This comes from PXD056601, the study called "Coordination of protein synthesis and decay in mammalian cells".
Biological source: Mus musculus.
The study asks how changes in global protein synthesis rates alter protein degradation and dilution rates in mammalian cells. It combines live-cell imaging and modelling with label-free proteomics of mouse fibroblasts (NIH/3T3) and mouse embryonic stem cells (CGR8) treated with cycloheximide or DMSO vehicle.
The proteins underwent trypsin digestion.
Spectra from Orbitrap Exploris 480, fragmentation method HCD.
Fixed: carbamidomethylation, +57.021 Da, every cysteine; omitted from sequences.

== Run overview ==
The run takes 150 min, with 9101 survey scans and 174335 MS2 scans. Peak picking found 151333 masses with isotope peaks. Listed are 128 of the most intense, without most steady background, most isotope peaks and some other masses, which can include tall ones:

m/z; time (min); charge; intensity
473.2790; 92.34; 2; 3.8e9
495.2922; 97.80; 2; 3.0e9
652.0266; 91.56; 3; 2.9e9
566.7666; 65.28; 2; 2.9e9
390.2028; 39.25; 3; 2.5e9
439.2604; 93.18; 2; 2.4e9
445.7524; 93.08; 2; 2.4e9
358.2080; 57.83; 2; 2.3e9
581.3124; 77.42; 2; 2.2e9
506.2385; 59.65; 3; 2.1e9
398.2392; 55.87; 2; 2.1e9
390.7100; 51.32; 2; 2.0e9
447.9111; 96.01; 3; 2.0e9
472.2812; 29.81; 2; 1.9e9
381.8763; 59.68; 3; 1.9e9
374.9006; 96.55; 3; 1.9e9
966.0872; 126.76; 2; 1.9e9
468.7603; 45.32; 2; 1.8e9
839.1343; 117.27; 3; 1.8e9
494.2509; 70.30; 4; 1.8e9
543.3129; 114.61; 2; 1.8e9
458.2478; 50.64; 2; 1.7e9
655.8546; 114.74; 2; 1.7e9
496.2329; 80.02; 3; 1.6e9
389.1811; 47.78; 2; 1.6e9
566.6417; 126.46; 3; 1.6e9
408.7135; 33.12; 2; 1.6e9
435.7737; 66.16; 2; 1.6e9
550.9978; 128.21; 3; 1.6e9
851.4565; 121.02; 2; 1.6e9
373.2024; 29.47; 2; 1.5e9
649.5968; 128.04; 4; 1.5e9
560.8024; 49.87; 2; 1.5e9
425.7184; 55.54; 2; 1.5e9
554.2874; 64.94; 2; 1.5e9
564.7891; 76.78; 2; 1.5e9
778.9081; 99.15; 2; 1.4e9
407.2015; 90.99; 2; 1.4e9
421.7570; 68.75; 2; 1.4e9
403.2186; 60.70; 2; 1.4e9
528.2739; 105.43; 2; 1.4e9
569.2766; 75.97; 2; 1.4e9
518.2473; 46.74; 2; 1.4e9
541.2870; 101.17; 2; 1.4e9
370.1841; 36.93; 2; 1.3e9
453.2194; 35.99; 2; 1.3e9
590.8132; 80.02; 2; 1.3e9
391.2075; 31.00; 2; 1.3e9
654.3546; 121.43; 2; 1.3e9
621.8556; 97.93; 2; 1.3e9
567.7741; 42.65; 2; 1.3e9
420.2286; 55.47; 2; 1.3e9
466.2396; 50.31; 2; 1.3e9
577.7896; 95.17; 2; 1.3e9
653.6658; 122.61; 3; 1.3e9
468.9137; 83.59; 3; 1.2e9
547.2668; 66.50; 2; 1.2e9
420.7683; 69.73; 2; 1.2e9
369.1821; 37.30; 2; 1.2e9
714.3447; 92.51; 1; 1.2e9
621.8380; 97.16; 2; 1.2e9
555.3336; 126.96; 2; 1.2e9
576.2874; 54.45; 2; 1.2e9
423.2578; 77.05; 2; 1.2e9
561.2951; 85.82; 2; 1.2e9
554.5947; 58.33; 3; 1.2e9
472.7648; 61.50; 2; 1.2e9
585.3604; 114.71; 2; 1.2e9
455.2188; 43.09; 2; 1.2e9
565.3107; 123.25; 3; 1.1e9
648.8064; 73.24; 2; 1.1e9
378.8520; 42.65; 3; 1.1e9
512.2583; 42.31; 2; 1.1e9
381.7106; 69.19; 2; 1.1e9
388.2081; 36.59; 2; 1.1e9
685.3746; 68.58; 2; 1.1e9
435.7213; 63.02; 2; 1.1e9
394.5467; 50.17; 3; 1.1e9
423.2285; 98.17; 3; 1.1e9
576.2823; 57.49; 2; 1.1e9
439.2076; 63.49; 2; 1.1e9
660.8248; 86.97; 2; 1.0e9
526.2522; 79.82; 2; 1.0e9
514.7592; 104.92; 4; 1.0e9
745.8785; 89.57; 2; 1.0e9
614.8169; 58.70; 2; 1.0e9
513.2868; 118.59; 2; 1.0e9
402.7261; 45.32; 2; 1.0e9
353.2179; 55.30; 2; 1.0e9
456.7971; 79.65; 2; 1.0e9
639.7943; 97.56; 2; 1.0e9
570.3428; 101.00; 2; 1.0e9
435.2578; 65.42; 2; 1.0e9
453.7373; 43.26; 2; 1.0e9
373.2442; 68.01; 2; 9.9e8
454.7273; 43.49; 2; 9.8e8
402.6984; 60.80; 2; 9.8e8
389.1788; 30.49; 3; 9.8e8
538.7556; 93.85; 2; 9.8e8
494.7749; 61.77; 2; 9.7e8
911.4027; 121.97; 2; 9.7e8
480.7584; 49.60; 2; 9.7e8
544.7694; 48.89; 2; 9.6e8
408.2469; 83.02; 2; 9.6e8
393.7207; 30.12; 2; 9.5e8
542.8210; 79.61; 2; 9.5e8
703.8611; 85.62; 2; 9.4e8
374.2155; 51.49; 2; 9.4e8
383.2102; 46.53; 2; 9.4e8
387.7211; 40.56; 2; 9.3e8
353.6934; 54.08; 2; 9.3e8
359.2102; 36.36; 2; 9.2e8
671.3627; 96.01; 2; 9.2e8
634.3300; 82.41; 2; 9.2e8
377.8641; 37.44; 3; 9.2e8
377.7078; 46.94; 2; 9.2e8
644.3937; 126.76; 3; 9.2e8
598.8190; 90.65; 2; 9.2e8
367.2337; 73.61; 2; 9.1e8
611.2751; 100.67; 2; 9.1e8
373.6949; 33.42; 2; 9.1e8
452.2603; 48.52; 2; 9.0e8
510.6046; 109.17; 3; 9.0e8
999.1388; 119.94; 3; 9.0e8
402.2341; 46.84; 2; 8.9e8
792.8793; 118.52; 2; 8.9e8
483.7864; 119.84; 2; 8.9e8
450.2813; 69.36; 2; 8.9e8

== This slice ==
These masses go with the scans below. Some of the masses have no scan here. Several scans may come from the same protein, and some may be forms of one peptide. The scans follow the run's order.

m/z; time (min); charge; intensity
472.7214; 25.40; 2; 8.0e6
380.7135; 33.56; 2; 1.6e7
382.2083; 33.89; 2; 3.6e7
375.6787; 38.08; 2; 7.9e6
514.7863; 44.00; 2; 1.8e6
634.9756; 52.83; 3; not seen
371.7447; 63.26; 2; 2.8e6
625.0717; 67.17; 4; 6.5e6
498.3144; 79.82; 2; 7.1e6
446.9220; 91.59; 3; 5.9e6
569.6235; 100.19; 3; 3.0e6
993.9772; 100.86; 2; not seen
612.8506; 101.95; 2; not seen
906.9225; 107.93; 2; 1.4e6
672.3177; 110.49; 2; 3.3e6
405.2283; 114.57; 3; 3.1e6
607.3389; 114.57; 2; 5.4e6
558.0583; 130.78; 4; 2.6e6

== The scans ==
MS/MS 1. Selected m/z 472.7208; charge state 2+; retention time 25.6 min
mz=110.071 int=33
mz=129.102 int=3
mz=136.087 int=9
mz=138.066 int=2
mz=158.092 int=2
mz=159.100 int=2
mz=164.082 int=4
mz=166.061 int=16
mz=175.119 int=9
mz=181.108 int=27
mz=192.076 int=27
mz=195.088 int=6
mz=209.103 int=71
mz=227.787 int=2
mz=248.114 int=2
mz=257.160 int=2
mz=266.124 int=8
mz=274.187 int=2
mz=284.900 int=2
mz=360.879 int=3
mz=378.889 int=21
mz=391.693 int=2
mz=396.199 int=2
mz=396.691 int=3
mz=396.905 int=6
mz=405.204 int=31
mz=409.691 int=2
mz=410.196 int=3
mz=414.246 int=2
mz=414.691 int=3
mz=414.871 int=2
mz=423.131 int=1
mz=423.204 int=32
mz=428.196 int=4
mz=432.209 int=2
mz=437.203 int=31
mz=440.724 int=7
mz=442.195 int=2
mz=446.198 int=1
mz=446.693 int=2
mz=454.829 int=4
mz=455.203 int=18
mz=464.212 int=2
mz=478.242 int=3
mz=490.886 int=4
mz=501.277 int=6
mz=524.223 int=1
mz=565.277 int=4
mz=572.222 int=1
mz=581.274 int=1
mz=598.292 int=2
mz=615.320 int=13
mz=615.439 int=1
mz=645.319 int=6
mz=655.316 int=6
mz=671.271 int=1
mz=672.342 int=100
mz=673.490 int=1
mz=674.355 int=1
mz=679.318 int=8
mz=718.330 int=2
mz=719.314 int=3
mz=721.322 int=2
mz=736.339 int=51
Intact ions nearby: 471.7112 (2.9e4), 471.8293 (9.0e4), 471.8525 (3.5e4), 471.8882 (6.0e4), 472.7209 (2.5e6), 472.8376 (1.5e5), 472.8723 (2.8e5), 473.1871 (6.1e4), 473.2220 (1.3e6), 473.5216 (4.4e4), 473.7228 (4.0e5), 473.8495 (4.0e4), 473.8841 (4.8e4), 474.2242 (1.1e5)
Shortlist:
1. AHGNSGM(ox)VR - 99%
From: Large ribosomal subunit protein eL33 (Rpl35a, O55142)
Annotated peaks: y1 at 175.119, y2 at 274.187, y4 at 478.242, y5 at 565.277, y6 at 679.318, y7 at 736.339, y8^2+ at 437.203, b2 at 209.103, b3 at 266.124, b6 at 524.223, y1-NH3 at 158.092, y2-NH3 at 257.160, y4-CH4SO at 414.246, y5-CH4SO at 501.277, y6-CH4SO at 615.320, y7-CH4SO at 672.342, y7-H2O at 718.330, y7-NH3 at 719.314, y8-CH4SO^2+ at 405.204, y8-H2O^2+ at 428.196, b3-H2O at 248.114, a2 at 181.108, prec-CH4SO^2+ at 440.724, prec-NH3^2+ at 464.212, HG internal at 195.088, imm H at 110.071

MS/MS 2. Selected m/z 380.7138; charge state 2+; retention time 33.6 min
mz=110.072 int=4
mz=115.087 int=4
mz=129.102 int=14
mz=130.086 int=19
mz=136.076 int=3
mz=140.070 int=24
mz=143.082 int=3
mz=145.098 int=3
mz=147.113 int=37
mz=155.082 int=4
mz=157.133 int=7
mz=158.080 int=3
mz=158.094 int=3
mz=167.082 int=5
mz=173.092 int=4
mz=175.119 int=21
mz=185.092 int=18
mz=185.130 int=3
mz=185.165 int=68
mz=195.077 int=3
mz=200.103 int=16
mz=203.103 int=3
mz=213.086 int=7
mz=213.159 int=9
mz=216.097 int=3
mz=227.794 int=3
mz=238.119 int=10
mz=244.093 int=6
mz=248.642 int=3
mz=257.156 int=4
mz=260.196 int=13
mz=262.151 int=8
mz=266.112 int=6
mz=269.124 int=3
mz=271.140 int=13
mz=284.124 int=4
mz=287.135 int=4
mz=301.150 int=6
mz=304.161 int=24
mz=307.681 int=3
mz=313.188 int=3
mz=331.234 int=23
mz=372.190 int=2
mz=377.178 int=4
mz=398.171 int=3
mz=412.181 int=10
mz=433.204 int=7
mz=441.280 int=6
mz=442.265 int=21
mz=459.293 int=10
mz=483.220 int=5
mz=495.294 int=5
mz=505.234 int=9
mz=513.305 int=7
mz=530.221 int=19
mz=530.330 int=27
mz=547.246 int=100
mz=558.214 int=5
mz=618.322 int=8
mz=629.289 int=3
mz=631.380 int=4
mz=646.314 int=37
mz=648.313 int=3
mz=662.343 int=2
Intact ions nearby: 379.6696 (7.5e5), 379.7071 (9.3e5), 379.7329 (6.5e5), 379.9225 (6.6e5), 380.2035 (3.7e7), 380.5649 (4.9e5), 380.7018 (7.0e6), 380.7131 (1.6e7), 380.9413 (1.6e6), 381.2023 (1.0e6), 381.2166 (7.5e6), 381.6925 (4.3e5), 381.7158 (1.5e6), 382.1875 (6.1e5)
Shortlist:
1. ETAQALK - 70%
2. ETAQAIK - 30%
The sequence fits with Ile and with Leu.
From: Talin-2 (Tln2, Q71LX4) (or a close relative)
Annotated peaks (first sequence): y1 at 147.113, y2 at 260.196, y3 at 331.234, y4 at 459.293, y5 at 530.330, y6 at 631.380, y1-H2O at 129.102, y1-NH3 at 130.086, y4-H2O at 441.280, y4-NH3 at 442.265, y5-NH3 at 513.305, y5-NH3^2+ at 257.156, y6-NH3^2+ at 307.681, b2-H2O at 213.086, b3-H2O at 284.124, b4-H2O at 412.181, b5-H2O at 483.220, a2 at 203.103, AQA internal at 271.140, TAQ internal at 301.150, QAL internal at 313.188, TAQA internal at 372.190

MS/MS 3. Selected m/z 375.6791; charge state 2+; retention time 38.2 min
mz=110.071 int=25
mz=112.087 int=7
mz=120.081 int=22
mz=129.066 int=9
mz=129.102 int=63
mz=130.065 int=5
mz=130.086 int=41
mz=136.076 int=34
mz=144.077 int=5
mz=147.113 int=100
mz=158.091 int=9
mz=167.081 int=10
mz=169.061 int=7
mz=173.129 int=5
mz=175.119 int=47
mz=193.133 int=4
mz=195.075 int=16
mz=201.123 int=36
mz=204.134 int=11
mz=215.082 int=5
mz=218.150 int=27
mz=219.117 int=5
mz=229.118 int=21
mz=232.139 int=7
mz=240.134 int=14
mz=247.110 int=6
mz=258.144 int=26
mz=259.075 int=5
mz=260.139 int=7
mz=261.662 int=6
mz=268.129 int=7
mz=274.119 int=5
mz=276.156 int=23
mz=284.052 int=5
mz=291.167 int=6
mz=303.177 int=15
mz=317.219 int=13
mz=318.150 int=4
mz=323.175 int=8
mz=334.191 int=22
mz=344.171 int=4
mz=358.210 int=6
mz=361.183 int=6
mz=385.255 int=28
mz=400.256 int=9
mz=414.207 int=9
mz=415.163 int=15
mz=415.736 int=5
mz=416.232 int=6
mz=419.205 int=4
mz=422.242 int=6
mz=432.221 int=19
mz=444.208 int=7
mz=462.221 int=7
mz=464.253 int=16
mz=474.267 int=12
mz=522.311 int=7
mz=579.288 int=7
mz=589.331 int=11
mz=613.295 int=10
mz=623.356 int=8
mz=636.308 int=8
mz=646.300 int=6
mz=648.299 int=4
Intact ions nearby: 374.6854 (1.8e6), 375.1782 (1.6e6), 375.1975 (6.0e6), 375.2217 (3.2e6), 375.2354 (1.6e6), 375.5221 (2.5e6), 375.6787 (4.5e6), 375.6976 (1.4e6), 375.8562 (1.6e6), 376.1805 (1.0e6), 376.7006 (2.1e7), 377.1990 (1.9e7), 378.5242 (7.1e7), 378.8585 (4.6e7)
Shortlist:
1. NGFEGAR - 99%
From: Pirin (Pir, Q9D711)
Annotated peaks: y1 at 175.119, y3 at 303.177, y4 at 432.221, y5 at 579.288, y6 at 636.308, y1-NH3 at 158.091, y4-H2O at 414.207, a2 at 144.077, imm R-NH3 at 112.087, imm F at 120.081

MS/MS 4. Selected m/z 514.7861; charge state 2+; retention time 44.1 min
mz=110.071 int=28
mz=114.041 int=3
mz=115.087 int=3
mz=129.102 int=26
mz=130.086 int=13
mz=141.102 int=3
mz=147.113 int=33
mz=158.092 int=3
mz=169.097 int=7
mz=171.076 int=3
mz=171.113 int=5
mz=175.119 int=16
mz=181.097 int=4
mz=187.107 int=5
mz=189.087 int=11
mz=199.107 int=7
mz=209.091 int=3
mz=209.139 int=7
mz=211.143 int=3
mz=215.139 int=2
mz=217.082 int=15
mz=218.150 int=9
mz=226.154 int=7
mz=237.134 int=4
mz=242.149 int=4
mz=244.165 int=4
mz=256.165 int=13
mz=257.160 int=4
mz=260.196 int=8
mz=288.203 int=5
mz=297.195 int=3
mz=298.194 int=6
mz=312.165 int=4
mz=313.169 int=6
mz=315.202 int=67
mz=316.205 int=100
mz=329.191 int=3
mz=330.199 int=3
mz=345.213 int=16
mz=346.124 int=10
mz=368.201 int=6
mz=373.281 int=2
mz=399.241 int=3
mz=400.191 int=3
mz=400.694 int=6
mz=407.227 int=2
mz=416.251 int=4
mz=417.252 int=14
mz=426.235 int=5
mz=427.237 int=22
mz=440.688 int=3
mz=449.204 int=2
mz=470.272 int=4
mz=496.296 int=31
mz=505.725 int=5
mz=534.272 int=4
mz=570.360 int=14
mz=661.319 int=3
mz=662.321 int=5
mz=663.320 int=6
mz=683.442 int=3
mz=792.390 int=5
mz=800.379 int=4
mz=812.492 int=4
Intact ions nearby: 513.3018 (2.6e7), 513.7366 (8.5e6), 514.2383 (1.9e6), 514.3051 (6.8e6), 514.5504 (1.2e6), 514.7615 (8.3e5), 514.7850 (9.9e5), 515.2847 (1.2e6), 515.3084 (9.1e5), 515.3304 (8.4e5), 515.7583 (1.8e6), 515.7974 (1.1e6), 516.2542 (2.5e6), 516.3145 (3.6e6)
Shortlist:
1. SEEIPKPTK - 99%
From: Pirin (Pir, Q9D711)
Annotated peaks: y1 at 147.113, y3 at 345.213, y5 at 570.360, y6 at 683.442, y7 at 812.492, b2 at 217.082, b3 at 346.124, y1-H2O at 129.102, y1-NH3 at 130.086, a2 at 189.087

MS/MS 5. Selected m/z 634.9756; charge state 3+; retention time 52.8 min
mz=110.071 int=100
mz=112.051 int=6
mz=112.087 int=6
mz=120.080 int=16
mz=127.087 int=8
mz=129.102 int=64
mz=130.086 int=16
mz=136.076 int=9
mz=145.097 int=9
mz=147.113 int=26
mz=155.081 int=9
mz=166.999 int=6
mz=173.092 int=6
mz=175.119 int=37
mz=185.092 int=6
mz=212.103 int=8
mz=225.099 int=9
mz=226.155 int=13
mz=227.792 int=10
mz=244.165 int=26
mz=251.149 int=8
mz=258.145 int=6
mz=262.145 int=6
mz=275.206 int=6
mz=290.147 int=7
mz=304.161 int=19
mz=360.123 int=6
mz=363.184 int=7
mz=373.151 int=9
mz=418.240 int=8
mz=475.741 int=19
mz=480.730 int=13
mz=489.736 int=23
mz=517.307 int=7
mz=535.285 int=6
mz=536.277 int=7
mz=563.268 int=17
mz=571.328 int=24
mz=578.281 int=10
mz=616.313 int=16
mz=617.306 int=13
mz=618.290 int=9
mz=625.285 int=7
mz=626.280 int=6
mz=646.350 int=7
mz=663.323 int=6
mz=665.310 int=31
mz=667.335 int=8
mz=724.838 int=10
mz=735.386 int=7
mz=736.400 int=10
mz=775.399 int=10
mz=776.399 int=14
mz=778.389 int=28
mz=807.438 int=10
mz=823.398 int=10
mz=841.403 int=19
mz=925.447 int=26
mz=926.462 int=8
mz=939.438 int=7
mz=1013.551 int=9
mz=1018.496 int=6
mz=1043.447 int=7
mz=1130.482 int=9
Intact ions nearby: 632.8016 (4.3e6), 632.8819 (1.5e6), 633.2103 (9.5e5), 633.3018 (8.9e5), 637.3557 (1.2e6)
Shortlist:
1. ATGPKPDSSHFISGSASEK - 99%
From: LIM domain only 7 (Lmo7, A0AAQ4VMW3)
Annotated peaks: y1 at 147.113, y3 at 363.184, y6 at 578.281, y7 at 665.310, y8 at 778.389, y9 at 925.447, y14^2+ at 724.838, b2 at 173.092, b7 at 667.335, b9 at 841.403, b10^2+ at 489.736, b11^2+ at 563.268, b13^2+ at 663.323, y1-H2O at 129.102, y1-NH3 at 130.086, y2-H2O at 258.145, b2-H2O at 155.081, b3-H2O at 212.103, b6-NH3 at 535.285, b9-H2O at 823.398, b10-H2O^2+ at 480.730, a2 at 145.097, SH internal at 225.099, PK internal at 226.155, imm H at 110.071, imm F at 120.080

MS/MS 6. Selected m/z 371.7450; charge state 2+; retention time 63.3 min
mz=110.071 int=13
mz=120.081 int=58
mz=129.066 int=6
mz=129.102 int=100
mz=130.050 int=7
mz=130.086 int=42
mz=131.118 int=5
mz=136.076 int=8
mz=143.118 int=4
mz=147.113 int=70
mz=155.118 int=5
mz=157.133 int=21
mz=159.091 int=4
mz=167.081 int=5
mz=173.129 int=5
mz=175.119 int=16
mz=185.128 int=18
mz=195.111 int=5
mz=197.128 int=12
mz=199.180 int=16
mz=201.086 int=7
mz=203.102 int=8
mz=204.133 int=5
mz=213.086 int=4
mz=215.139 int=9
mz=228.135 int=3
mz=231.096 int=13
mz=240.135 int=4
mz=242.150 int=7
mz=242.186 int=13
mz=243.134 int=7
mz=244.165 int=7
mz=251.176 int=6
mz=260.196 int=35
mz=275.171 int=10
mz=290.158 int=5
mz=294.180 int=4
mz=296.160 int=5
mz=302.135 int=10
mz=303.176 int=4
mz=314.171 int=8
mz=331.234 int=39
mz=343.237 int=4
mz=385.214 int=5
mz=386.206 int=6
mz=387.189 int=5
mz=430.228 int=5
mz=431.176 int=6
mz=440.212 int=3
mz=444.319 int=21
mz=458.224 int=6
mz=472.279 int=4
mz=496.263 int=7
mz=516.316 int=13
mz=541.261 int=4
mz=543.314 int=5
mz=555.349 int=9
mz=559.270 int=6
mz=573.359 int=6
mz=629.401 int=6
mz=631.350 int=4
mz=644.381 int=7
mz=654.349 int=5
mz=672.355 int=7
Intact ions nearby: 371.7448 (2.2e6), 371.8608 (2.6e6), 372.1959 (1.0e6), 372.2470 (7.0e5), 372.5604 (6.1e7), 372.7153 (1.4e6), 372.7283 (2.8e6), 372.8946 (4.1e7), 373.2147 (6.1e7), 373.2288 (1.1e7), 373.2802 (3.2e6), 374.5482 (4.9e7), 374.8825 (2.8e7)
Shortlist:
1. LLLQAGK - 90%
From: rRNA methyltransferase 1, mitochondrial (Mrm1, Q99J25)
Annotated peaks: y1 at 147.113, y2 at 204.133, y3 at 275.171, y5 at 516.316, y6 at 629.401, y1-H2O at 129.102, y1-NH3 at 130.086, y4-NH3 at 386.206, a2 at 199.180

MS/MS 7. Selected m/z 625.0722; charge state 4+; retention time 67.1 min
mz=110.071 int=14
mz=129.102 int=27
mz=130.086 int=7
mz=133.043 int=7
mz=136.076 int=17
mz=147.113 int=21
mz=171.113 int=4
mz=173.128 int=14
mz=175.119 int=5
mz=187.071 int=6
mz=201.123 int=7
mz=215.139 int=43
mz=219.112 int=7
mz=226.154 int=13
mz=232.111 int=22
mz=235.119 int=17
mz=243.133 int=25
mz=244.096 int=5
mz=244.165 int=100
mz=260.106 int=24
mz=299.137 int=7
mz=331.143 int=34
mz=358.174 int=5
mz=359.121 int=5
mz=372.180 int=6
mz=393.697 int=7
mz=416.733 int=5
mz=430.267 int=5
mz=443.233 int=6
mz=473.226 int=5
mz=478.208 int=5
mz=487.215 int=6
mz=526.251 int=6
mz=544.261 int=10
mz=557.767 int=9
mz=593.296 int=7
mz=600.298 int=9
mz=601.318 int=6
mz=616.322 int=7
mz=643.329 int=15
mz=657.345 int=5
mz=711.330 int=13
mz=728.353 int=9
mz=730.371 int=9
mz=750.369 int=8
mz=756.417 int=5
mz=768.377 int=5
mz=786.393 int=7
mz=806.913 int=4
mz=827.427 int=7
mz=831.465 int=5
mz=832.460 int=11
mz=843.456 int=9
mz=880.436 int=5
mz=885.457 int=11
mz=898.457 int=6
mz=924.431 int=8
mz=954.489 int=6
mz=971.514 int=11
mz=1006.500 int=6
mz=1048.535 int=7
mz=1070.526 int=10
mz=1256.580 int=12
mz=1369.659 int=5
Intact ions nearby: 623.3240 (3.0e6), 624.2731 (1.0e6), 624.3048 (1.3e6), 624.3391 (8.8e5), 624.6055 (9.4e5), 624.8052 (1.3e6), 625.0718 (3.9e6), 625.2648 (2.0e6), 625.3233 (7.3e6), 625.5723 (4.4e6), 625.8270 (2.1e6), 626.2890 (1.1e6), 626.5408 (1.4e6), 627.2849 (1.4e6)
Shortlist:
1. IEPHHTAVLGEGDAVQLENKDPK - 99%
From: Pirin (Pir, Q9D711)
Annotated peaks: y1 at 147.113, y2 at 244.165, y6 at 730.371, y7 at 843.456, y8 at 971.514, y14^2+ at 750.369, y15^2+ at 806.913, b2 at 243.133, b7 at 786.393, b7^2+ at 393.697, b8 at 885.457, b8^2+ at 443.233, y1-H2O at 129.102, y1-NH3 at 130.086, y2-H2O at 226.154, y8-NH3 at 954.489, b7-H2O at 768.377, a2 at 215.139, AV internal at 171.113, GE internal at 187.071, PH internal at 235.119, NKD internal at 358.174, GEGD internal at 359.121, PHH internal at 372.180, PHHT internal at 473.226, ENKD internal at 487.215, PHHTA internal at 544.261, PHHTAV internal at 643.329, imm H at 110.071

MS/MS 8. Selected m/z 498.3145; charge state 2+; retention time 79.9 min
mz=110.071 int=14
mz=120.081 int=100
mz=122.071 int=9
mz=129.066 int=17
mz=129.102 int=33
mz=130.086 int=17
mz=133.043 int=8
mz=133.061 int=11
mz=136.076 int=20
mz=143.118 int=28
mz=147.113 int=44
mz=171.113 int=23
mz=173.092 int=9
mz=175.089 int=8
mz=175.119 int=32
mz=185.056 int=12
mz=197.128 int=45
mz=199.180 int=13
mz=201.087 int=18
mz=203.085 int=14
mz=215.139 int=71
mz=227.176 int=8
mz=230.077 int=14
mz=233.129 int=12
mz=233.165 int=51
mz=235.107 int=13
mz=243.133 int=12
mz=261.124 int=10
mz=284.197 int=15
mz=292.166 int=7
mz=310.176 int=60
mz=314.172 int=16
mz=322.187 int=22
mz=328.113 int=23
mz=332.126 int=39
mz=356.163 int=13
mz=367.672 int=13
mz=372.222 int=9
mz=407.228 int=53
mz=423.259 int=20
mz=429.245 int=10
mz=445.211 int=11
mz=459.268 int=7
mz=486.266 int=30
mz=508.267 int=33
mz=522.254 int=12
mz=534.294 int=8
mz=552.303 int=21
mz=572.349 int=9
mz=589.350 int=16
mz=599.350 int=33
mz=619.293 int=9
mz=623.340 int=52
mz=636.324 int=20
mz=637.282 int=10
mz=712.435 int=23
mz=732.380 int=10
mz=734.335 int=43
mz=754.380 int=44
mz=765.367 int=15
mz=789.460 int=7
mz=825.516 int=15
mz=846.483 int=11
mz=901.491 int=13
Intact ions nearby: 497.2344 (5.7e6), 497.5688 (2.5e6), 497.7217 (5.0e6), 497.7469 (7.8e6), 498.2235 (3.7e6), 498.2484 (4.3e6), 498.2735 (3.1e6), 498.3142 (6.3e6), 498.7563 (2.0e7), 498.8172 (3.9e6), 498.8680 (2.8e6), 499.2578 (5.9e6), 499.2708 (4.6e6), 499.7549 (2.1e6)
Shortlist:
1. AVILIGGPQK - 99%
From: Mannose-1-phosphate guanylyltransferase regulatory subunit alpha (Gmppa, Q922H4)
Annotated peaks: y1 at 147.113, y3 at 372.222, y4 at 429.245, y5 at 486.266, y6 at 599.350, y7 at 712.435, y8 at 825.516, b2 at 171.113, b3 at 284.197, y1-H2O at 129.102, y1-NH3 at 130.086, a2 at 143.118
Another precursor seems to contribute: EIMAEIYK [z=2] - b2 at 243.133, y2 at 310.176, y3 at 423.259, b4 at 445.211, y4 at 552.303, y5 at 623.340, y6 at 754.380

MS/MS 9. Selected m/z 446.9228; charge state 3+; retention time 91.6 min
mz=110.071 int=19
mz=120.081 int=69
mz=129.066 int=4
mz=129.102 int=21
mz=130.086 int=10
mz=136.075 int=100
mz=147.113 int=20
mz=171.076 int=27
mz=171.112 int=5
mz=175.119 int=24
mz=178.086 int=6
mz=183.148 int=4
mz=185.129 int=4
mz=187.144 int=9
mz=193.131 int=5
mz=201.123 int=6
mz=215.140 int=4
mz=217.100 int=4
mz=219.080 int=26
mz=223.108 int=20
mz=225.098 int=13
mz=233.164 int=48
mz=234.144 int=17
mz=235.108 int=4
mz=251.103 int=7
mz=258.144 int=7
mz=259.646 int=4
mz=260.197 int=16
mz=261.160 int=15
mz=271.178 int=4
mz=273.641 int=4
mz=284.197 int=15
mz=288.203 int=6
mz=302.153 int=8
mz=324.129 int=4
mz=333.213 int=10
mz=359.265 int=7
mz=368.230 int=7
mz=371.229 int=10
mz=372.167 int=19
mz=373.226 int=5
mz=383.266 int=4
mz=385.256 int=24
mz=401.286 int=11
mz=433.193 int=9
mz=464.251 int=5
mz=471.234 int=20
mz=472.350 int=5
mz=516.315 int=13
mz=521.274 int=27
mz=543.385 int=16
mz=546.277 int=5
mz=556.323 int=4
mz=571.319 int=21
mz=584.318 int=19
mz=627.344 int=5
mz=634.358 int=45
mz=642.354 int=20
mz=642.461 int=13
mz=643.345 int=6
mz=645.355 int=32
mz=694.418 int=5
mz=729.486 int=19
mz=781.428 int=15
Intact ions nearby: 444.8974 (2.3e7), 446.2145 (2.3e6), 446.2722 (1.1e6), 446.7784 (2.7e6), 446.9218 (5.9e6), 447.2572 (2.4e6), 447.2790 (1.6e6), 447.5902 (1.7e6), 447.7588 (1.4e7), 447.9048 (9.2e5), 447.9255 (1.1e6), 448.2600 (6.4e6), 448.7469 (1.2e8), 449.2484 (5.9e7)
Shortlist:
1. SHFVLIAGEPLR - 99%
From: Pirin (Pir, Q9D711)
Annotated peaks: y1 at 175.119, y2 at 288.203, y3 at 385.256, y3^2+ at 193.131, y5 at 571.319, y6 at 642.354, b2 at 225.098, b3 at 372.167, b4 at 471.234, b5 at 584.318, y2-NH3 at 271.178, y3-NH3 at 368.230, a5 at 556.323, imm H at 110.071, imm F at 120.081

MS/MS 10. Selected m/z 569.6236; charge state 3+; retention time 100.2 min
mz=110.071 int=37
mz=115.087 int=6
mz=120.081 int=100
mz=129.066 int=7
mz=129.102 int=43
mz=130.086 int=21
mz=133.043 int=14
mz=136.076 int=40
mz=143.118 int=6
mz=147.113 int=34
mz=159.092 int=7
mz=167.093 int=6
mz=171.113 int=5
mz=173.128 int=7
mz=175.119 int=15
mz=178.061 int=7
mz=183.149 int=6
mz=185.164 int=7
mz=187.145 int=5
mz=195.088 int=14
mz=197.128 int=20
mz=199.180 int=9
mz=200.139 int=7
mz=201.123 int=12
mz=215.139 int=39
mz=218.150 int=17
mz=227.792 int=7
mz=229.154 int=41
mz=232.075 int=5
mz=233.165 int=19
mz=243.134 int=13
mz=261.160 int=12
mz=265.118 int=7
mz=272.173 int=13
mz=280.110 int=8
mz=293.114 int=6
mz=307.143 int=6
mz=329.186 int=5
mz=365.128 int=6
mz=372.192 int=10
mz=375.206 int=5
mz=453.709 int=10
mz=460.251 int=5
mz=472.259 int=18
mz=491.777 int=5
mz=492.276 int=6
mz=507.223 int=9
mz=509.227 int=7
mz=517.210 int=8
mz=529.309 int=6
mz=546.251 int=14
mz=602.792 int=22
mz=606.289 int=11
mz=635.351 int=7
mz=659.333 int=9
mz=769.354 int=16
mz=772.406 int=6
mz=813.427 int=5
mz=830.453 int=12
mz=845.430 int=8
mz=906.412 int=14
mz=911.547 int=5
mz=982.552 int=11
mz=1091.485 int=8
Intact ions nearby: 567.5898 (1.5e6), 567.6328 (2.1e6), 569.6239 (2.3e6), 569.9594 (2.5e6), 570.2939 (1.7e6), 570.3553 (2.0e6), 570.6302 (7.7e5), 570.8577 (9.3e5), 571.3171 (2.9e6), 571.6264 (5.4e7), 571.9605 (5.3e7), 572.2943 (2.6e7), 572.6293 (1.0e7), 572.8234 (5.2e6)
Shortlist:
1. ELFLLGQHYVCEAK - 99%
From: KIF-binding protein (Kifbp, Q6ZPU9)
Annotated peaks: y1 at 147.113, y2 at 218.150, y4 at 507.223, y5 at 606.289, y6 at 769.354, y7 at 906.412, y7^2+ at 453.709, y9 at 1091.485, y9^2+ at 546.251, y10^2+ at 602.792, y11^2+ at 659.333, b2 at 243.134, y1-H2O at 129.102, y1-NH3 at 130.086, y2-H2O at 200.139, y2-NH3 at 201.123, y8-NH3^2+ at 509.227, b3-H2O at 372.192, a2 at 215.139, LG-CO internal at 143.118, LG internal at 171.113, LF-CO internal at 233.165, LF internal at 261.160, imm H at 110.071, imm F at 120.081, imm C(cam) at 133.043, imm Y at 136.076

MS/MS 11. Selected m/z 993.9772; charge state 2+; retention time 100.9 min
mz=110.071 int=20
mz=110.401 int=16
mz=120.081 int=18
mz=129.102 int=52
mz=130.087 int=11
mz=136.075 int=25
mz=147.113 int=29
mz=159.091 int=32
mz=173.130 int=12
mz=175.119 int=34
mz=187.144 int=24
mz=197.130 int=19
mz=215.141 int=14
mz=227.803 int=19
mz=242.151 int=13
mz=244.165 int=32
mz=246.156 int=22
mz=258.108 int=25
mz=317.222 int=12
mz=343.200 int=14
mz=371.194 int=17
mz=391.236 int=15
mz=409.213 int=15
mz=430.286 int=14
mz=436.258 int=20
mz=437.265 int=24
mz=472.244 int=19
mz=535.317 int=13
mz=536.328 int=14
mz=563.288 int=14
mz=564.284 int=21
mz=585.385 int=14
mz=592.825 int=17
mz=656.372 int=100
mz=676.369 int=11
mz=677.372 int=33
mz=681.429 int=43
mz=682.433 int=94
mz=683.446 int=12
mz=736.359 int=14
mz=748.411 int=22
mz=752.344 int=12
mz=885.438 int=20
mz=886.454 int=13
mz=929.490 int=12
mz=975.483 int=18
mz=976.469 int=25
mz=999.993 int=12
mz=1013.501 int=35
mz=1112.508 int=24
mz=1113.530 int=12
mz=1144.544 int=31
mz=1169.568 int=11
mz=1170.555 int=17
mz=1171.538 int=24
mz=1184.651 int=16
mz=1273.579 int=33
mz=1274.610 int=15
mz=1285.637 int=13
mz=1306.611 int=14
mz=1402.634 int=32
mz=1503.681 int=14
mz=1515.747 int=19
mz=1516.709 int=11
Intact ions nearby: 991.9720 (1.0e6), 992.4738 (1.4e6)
Shortlist:
1. TLQELEEMQNDPEAIAR - 99%
From: Vacuolar protein sorting-associated protein 37C (Vps37c, Q8R105)
Annotated peaks: y1 at 175.119, y2 at 246.156, y6 at 656.372, y8 at 885.438, y9 at 1013.501, y10 at 1144.544, y11 at 1273.579, y12 at 1402.634, b2 at 215.141, b3 at 343.200, b4 at 472.244, b2-H2O at 197.130, a2 at 187.144, LQE internal at 371.194

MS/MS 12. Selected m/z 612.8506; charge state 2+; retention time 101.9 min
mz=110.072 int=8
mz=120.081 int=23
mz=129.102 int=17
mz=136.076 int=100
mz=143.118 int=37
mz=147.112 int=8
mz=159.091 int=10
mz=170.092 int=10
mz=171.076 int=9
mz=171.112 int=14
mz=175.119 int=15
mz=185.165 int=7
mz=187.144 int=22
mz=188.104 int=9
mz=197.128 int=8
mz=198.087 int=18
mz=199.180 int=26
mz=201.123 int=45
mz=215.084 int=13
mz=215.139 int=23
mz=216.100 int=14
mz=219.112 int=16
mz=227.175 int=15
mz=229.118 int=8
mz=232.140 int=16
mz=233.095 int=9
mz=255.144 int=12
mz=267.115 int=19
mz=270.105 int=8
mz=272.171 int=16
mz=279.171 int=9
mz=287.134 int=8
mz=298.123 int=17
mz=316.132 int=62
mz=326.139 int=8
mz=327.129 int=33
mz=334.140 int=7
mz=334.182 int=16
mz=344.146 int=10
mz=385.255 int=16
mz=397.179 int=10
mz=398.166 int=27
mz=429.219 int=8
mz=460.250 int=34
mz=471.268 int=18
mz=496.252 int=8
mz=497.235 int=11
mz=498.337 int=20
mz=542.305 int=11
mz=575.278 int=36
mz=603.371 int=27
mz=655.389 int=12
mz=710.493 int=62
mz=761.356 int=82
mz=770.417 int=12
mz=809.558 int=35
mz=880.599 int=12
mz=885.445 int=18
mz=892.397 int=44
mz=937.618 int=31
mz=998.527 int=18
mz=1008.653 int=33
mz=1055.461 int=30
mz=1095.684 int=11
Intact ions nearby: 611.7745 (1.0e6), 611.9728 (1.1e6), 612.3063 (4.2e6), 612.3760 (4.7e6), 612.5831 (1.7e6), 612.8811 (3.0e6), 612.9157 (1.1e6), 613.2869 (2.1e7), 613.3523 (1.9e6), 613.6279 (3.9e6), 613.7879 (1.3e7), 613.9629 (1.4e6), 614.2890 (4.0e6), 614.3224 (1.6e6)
Shortlist:
1. LLLDDLAPAQR - 90%
From: rRNA methyltransferase 1, mitochondrial (Mrm1, Q99J25)
Annotated peaks: y1 at 175.119, y4 at 471.268, y5 at 542.305, y6 at 655.389, y7 at 770.417, y8 at 885.445, y9 at 998.527, b2 at 227.175, a2 at 199.180
Another precursor seems to contribute: QSAGAVVIILPR [z=2] - b2 at 216.100, y2 at 272.171, b3 at 287.134, y3 at 385.255, y4 at 498.337, y6 at 710.493, y7 at 809.558, y8 at 880.599, y9 at 937.618, y10 at 1008.653, y11 at 1095.684

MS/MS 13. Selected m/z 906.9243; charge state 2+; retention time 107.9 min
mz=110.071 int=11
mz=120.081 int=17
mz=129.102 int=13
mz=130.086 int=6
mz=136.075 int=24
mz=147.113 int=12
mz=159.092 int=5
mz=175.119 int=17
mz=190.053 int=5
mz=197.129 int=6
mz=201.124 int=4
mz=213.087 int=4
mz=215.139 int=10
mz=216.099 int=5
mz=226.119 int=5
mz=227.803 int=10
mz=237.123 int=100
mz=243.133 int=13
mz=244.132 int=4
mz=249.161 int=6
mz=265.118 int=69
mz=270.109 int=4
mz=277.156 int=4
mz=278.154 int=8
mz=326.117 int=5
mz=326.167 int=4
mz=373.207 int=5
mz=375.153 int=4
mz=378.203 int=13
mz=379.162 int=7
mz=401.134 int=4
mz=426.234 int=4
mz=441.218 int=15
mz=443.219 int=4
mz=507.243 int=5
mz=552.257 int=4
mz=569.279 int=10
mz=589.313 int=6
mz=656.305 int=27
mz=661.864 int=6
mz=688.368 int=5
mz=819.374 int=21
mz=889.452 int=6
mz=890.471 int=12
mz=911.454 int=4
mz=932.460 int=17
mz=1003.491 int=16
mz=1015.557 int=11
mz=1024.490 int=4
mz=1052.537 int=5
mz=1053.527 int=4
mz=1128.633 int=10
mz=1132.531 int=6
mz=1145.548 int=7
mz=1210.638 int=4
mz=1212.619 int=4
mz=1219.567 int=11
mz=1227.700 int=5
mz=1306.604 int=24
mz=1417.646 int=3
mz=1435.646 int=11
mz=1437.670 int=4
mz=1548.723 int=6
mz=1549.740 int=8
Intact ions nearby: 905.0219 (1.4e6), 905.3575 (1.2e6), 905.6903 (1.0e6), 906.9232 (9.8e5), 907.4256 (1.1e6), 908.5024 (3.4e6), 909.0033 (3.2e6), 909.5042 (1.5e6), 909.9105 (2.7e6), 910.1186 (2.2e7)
Shortlist:
1. TYLESSEALYSQYMK - 99%
From: KIF-binding protein (Kifbp, Q6ZPU9)
Annotated peaks: y1 at 147.113, y2 at 278.154, y3 at 441.218, y4 at 569.279, y5 at 656.305, y6 at 819.374, y7 at 932.460, y8 at 1003.491, y9 at 1132.531, y10 at 1219.567, y11 at 1306.604, y12 at 1435.646, y13 at 1548.723, b2 at 265.118, b3 at 378.203, b4 at 507.243, y1-H2O at 129.102, y1-NH3 at 130.086, y4-NH3 at 552.257, y12-H2O at 1417.646, a2 at 237.123, LE-CO internal at 215.139, SQ internal at 216.099, LE internal at 243.133, YL-CO internal at 249.161, YL internal at 277.156, SSEA internal at 375.153, YSQ internal at 379.162, imm Y at 136.075

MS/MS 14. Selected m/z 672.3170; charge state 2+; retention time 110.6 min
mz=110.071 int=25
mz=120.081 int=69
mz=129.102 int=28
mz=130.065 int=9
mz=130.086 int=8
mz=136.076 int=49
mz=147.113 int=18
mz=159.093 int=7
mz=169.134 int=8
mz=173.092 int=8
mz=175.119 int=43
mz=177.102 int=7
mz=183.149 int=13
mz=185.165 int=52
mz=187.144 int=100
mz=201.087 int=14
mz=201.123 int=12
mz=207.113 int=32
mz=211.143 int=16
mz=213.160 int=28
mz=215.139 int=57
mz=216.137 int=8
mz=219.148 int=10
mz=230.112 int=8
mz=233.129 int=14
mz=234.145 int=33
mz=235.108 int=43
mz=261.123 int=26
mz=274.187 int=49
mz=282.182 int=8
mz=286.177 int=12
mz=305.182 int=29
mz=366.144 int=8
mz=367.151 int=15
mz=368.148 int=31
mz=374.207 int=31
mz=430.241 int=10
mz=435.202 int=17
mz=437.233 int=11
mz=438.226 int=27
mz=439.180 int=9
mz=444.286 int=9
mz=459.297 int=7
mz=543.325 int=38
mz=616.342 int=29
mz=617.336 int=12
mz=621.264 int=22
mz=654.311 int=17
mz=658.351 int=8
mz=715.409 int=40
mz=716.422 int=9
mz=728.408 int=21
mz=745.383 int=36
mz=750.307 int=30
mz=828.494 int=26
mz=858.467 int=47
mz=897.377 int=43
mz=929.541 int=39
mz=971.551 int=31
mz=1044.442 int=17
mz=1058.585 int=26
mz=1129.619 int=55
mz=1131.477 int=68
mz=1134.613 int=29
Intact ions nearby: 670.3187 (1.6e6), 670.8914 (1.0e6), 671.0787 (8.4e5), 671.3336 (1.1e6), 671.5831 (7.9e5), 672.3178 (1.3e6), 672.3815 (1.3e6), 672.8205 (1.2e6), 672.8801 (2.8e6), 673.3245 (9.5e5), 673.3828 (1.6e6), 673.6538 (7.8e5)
Shortlist:
1. VLSFFEADMER - 99%
From: KIF-binding protein (Kifbp, Q6ZPU9)
Annotated peaks: y1 at 175.119, y3 at 435.202, y5 at 621.264, y6 at 750.307, y7 at 897.377, y8 at 1044.442, y9 at 1131.477, b2 at 213.160, b3-H2O at 282.182, a2 at 185.165, imm F at 120.081

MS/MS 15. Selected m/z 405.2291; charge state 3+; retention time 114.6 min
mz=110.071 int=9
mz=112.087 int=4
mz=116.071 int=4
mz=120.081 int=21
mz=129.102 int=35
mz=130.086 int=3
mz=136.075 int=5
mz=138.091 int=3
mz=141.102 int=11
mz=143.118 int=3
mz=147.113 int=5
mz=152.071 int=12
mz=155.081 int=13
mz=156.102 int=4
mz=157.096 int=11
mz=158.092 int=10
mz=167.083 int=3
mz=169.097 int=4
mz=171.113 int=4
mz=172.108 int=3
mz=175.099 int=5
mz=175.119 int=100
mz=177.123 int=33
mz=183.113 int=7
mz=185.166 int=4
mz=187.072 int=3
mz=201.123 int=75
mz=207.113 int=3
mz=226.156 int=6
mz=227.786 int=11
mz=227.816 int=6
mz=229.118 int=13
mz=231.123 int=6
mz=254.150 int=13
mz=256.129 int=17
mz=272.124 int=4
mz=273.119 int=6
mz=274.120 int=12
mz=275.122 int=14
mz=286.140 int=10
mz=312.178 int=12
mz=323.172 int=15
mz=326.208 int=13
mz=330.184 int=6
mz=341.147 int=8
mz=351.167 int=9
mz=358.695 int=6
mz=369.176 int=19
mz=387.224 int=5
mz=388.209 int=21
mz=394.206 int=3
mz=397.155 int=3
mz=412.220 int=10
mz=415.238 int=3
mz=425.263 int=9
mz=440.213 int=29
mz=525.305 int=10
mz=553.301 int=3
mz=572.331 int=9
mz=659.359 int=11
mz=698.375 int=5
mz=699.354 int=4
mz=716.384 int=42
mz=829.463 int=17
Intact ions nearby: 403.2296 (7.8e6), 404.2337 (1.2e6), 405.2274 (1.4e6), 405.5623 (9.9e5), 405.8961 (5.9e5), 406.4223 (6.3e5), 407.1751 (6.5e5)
Shortlist:
1. DLGVLGSFIHR - 99%
From: Vacuolar protein sorting-associated protein 33A (Vps33a, Q9D2N9)
Annotated peaks: y1 at 175.119, y2 at 312.178, y3 at 425.263, y4 at 572.331, y5 at 659.359, y5^2+ at 330.184, y6 at 716.384, y6^2+ at 358.695, y7 at 829.463, y7^2+ at 415.238, b2 at 229.118, b3 at 286.140, y1-NH3 at 158.092, y6-H2O at 698.375, y6-NH3 at 699.354, a2 at 201.123, GV-CO internal at 129.102, LG-CO internal at 143.118, GV internal at 157.096, LG internal at 171.113, imm H at 110.071, imm R-NH3 at 112.087, imm F at 120.081

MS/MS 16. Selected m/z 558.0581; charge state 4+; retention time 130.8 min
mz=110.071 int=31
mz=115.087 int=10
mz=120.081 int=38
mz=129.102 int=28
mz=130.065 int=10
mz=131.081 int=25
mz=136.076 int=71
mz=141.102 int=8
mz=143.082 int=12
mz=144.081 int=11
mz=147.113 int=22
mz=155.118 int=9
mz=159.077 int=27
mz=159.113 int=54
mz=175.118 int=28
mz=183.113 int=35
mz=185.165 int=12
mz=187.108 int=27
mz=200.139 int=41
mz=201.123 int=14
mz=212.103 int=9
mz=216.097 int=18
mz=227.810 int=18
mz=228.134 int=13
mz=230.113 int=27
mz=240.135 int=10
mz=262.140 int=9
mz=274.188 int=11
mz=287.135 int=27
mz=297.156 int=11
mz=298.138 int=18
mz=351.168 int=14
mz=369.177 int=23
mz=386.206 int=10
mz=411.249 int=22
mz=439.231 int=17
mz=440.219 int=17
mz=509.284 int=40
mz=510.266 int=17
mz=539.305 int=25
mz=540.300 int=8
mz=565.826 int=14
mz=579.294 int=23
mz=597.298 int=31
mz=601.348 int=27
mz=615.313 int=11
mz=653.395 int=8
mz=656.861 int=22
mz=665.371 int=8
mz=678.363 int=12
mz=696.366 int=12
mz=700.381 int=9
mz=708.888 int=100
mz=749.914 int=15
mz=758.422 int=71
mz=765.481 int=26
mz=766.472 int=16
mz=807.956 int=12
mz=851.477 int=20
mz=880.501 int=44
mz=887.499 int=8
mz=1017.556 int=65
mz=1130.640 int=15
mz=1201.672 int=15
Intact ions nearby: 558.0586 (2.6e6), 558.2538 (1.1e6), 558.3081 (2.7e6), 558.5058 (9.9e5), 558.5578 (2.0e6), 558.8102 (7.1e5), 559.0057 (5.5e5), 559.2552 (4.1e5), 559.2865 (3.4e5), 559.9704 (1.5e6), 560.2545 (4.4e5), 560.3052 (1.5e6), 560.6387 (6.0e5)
Shortlist:
1. QVSAAASVVSQALHDLLQHVR - 99%
From: Talin-2 (Tln2, Q71LX4)
Annotated peaks: y1 at 175.118, y2 at 274.188, y3 at 411.249, y4 at 539.305, y6 at 765.481, y7 at 880.501, y8 at 1017.556, y8^2+ at 509.284, y9 at 1130.640, y9^2+ at 565.826, y10 at 1201.672, y10^2+ at 601.348, y11^2+ at 665.371, y12^2+ at 708.888, y13^2+ at 758.422, y14^2+ at 807.956, y15^2+ at 851.477, b2 at 228.134, b4 at 386.206, b7 at 615.313, y11-NH3^2+ at 656.861, y12-NH3^2+ at 700.381, y13-NH3^2+ at 749.914, b3-H2O at 297.156, b3-NH3 at 298.138, b4-NH3 at 369.177, b5-H2O at 439.231, b5-NH3 at 440.219, b6-H2O at 510.266, b7-H2O at 597.298, b8-H2O at 696.366, a2 at 200.139, AA-CO internal at 115.087, SA-CO internal at 131.081, AA internal at 143.082, SA internal at 159.077, VS-CO internal at 159.113, VS internal at 187.108, SAA-H2O internal at 212.103, SQ internal at 216.097, SAA internal at 230.113, SQA internal at 287.135, imm H at 110.071

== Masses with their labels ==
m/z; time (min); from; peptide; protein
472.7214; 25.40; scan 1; AHGNSGM(ox)VR; Rpl35a
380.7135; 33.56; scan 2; ETAQALK (I or L uncertain); Tln2 (or a close relative)
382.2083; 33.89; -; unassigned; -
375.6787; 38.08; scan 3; NGFEGAR; Pir
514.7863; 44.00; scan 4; SEEIPKPTK; Pir
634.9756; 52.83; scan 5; ATGPKPDSSHFISGSASEK; Lmo7
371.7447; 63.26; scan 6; LLLQAGK; Mrm1
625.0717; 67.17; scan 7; IEPHHTAVLGEGDAVQLENKDPK; Pir
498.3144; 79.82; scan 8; AVILIGGPQK; Gmppa
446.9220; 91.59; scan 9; SHFVLIAGEPLR; Pir
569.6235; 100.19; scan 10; ELFLLGQHYVCEAK; Kifbp
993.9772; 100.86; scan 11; TLQELEEMQNDPEAIAR; Vps37c
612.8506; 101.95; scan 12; LLLDDLAPAQR; Mrm1
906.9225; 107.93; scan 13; TYLESSEALYSQYMK; Kifbp
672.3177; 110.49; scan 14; VLSFFEADMER; Kifbp
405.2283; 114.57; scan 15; DLGVLGSFIHR; Vps33a
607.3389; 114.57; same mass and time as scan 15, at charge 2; DLGVLGSFIHR; Vps33a
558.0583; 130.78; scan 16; QVSAAASVVSQALHDLLQHVR; Tln2

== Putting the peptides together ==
- Scans 2 and 16: 2 peptides of Talin-2 (Tln2, Q71LX4). These scans cover residues 770-790 and 1126-1132 of its 2375 residues. 1 of the peptides could also come from a close relative.
- Scans 3, 4, 7 and 9: 4 peptides of Pirin (Pir, Q9D711). These scans cover residues 136-144, 212-234, 236-247 and 276-282 of its 290 residues.
- Scans 6 and 12: 2 peptides of rRNA methyltransferase 1, mitochondrial (Mrm1, Q99J25). These scans cover residues 36-46 and 70-76 of its 320 residues.
- Scans 10, 13 and 14: 3 peptides of KIF-binding protein (Kifbp, Q6ZPU9). These scans cover residues 156-170, 390-403 and 428-438 of its 617 residues.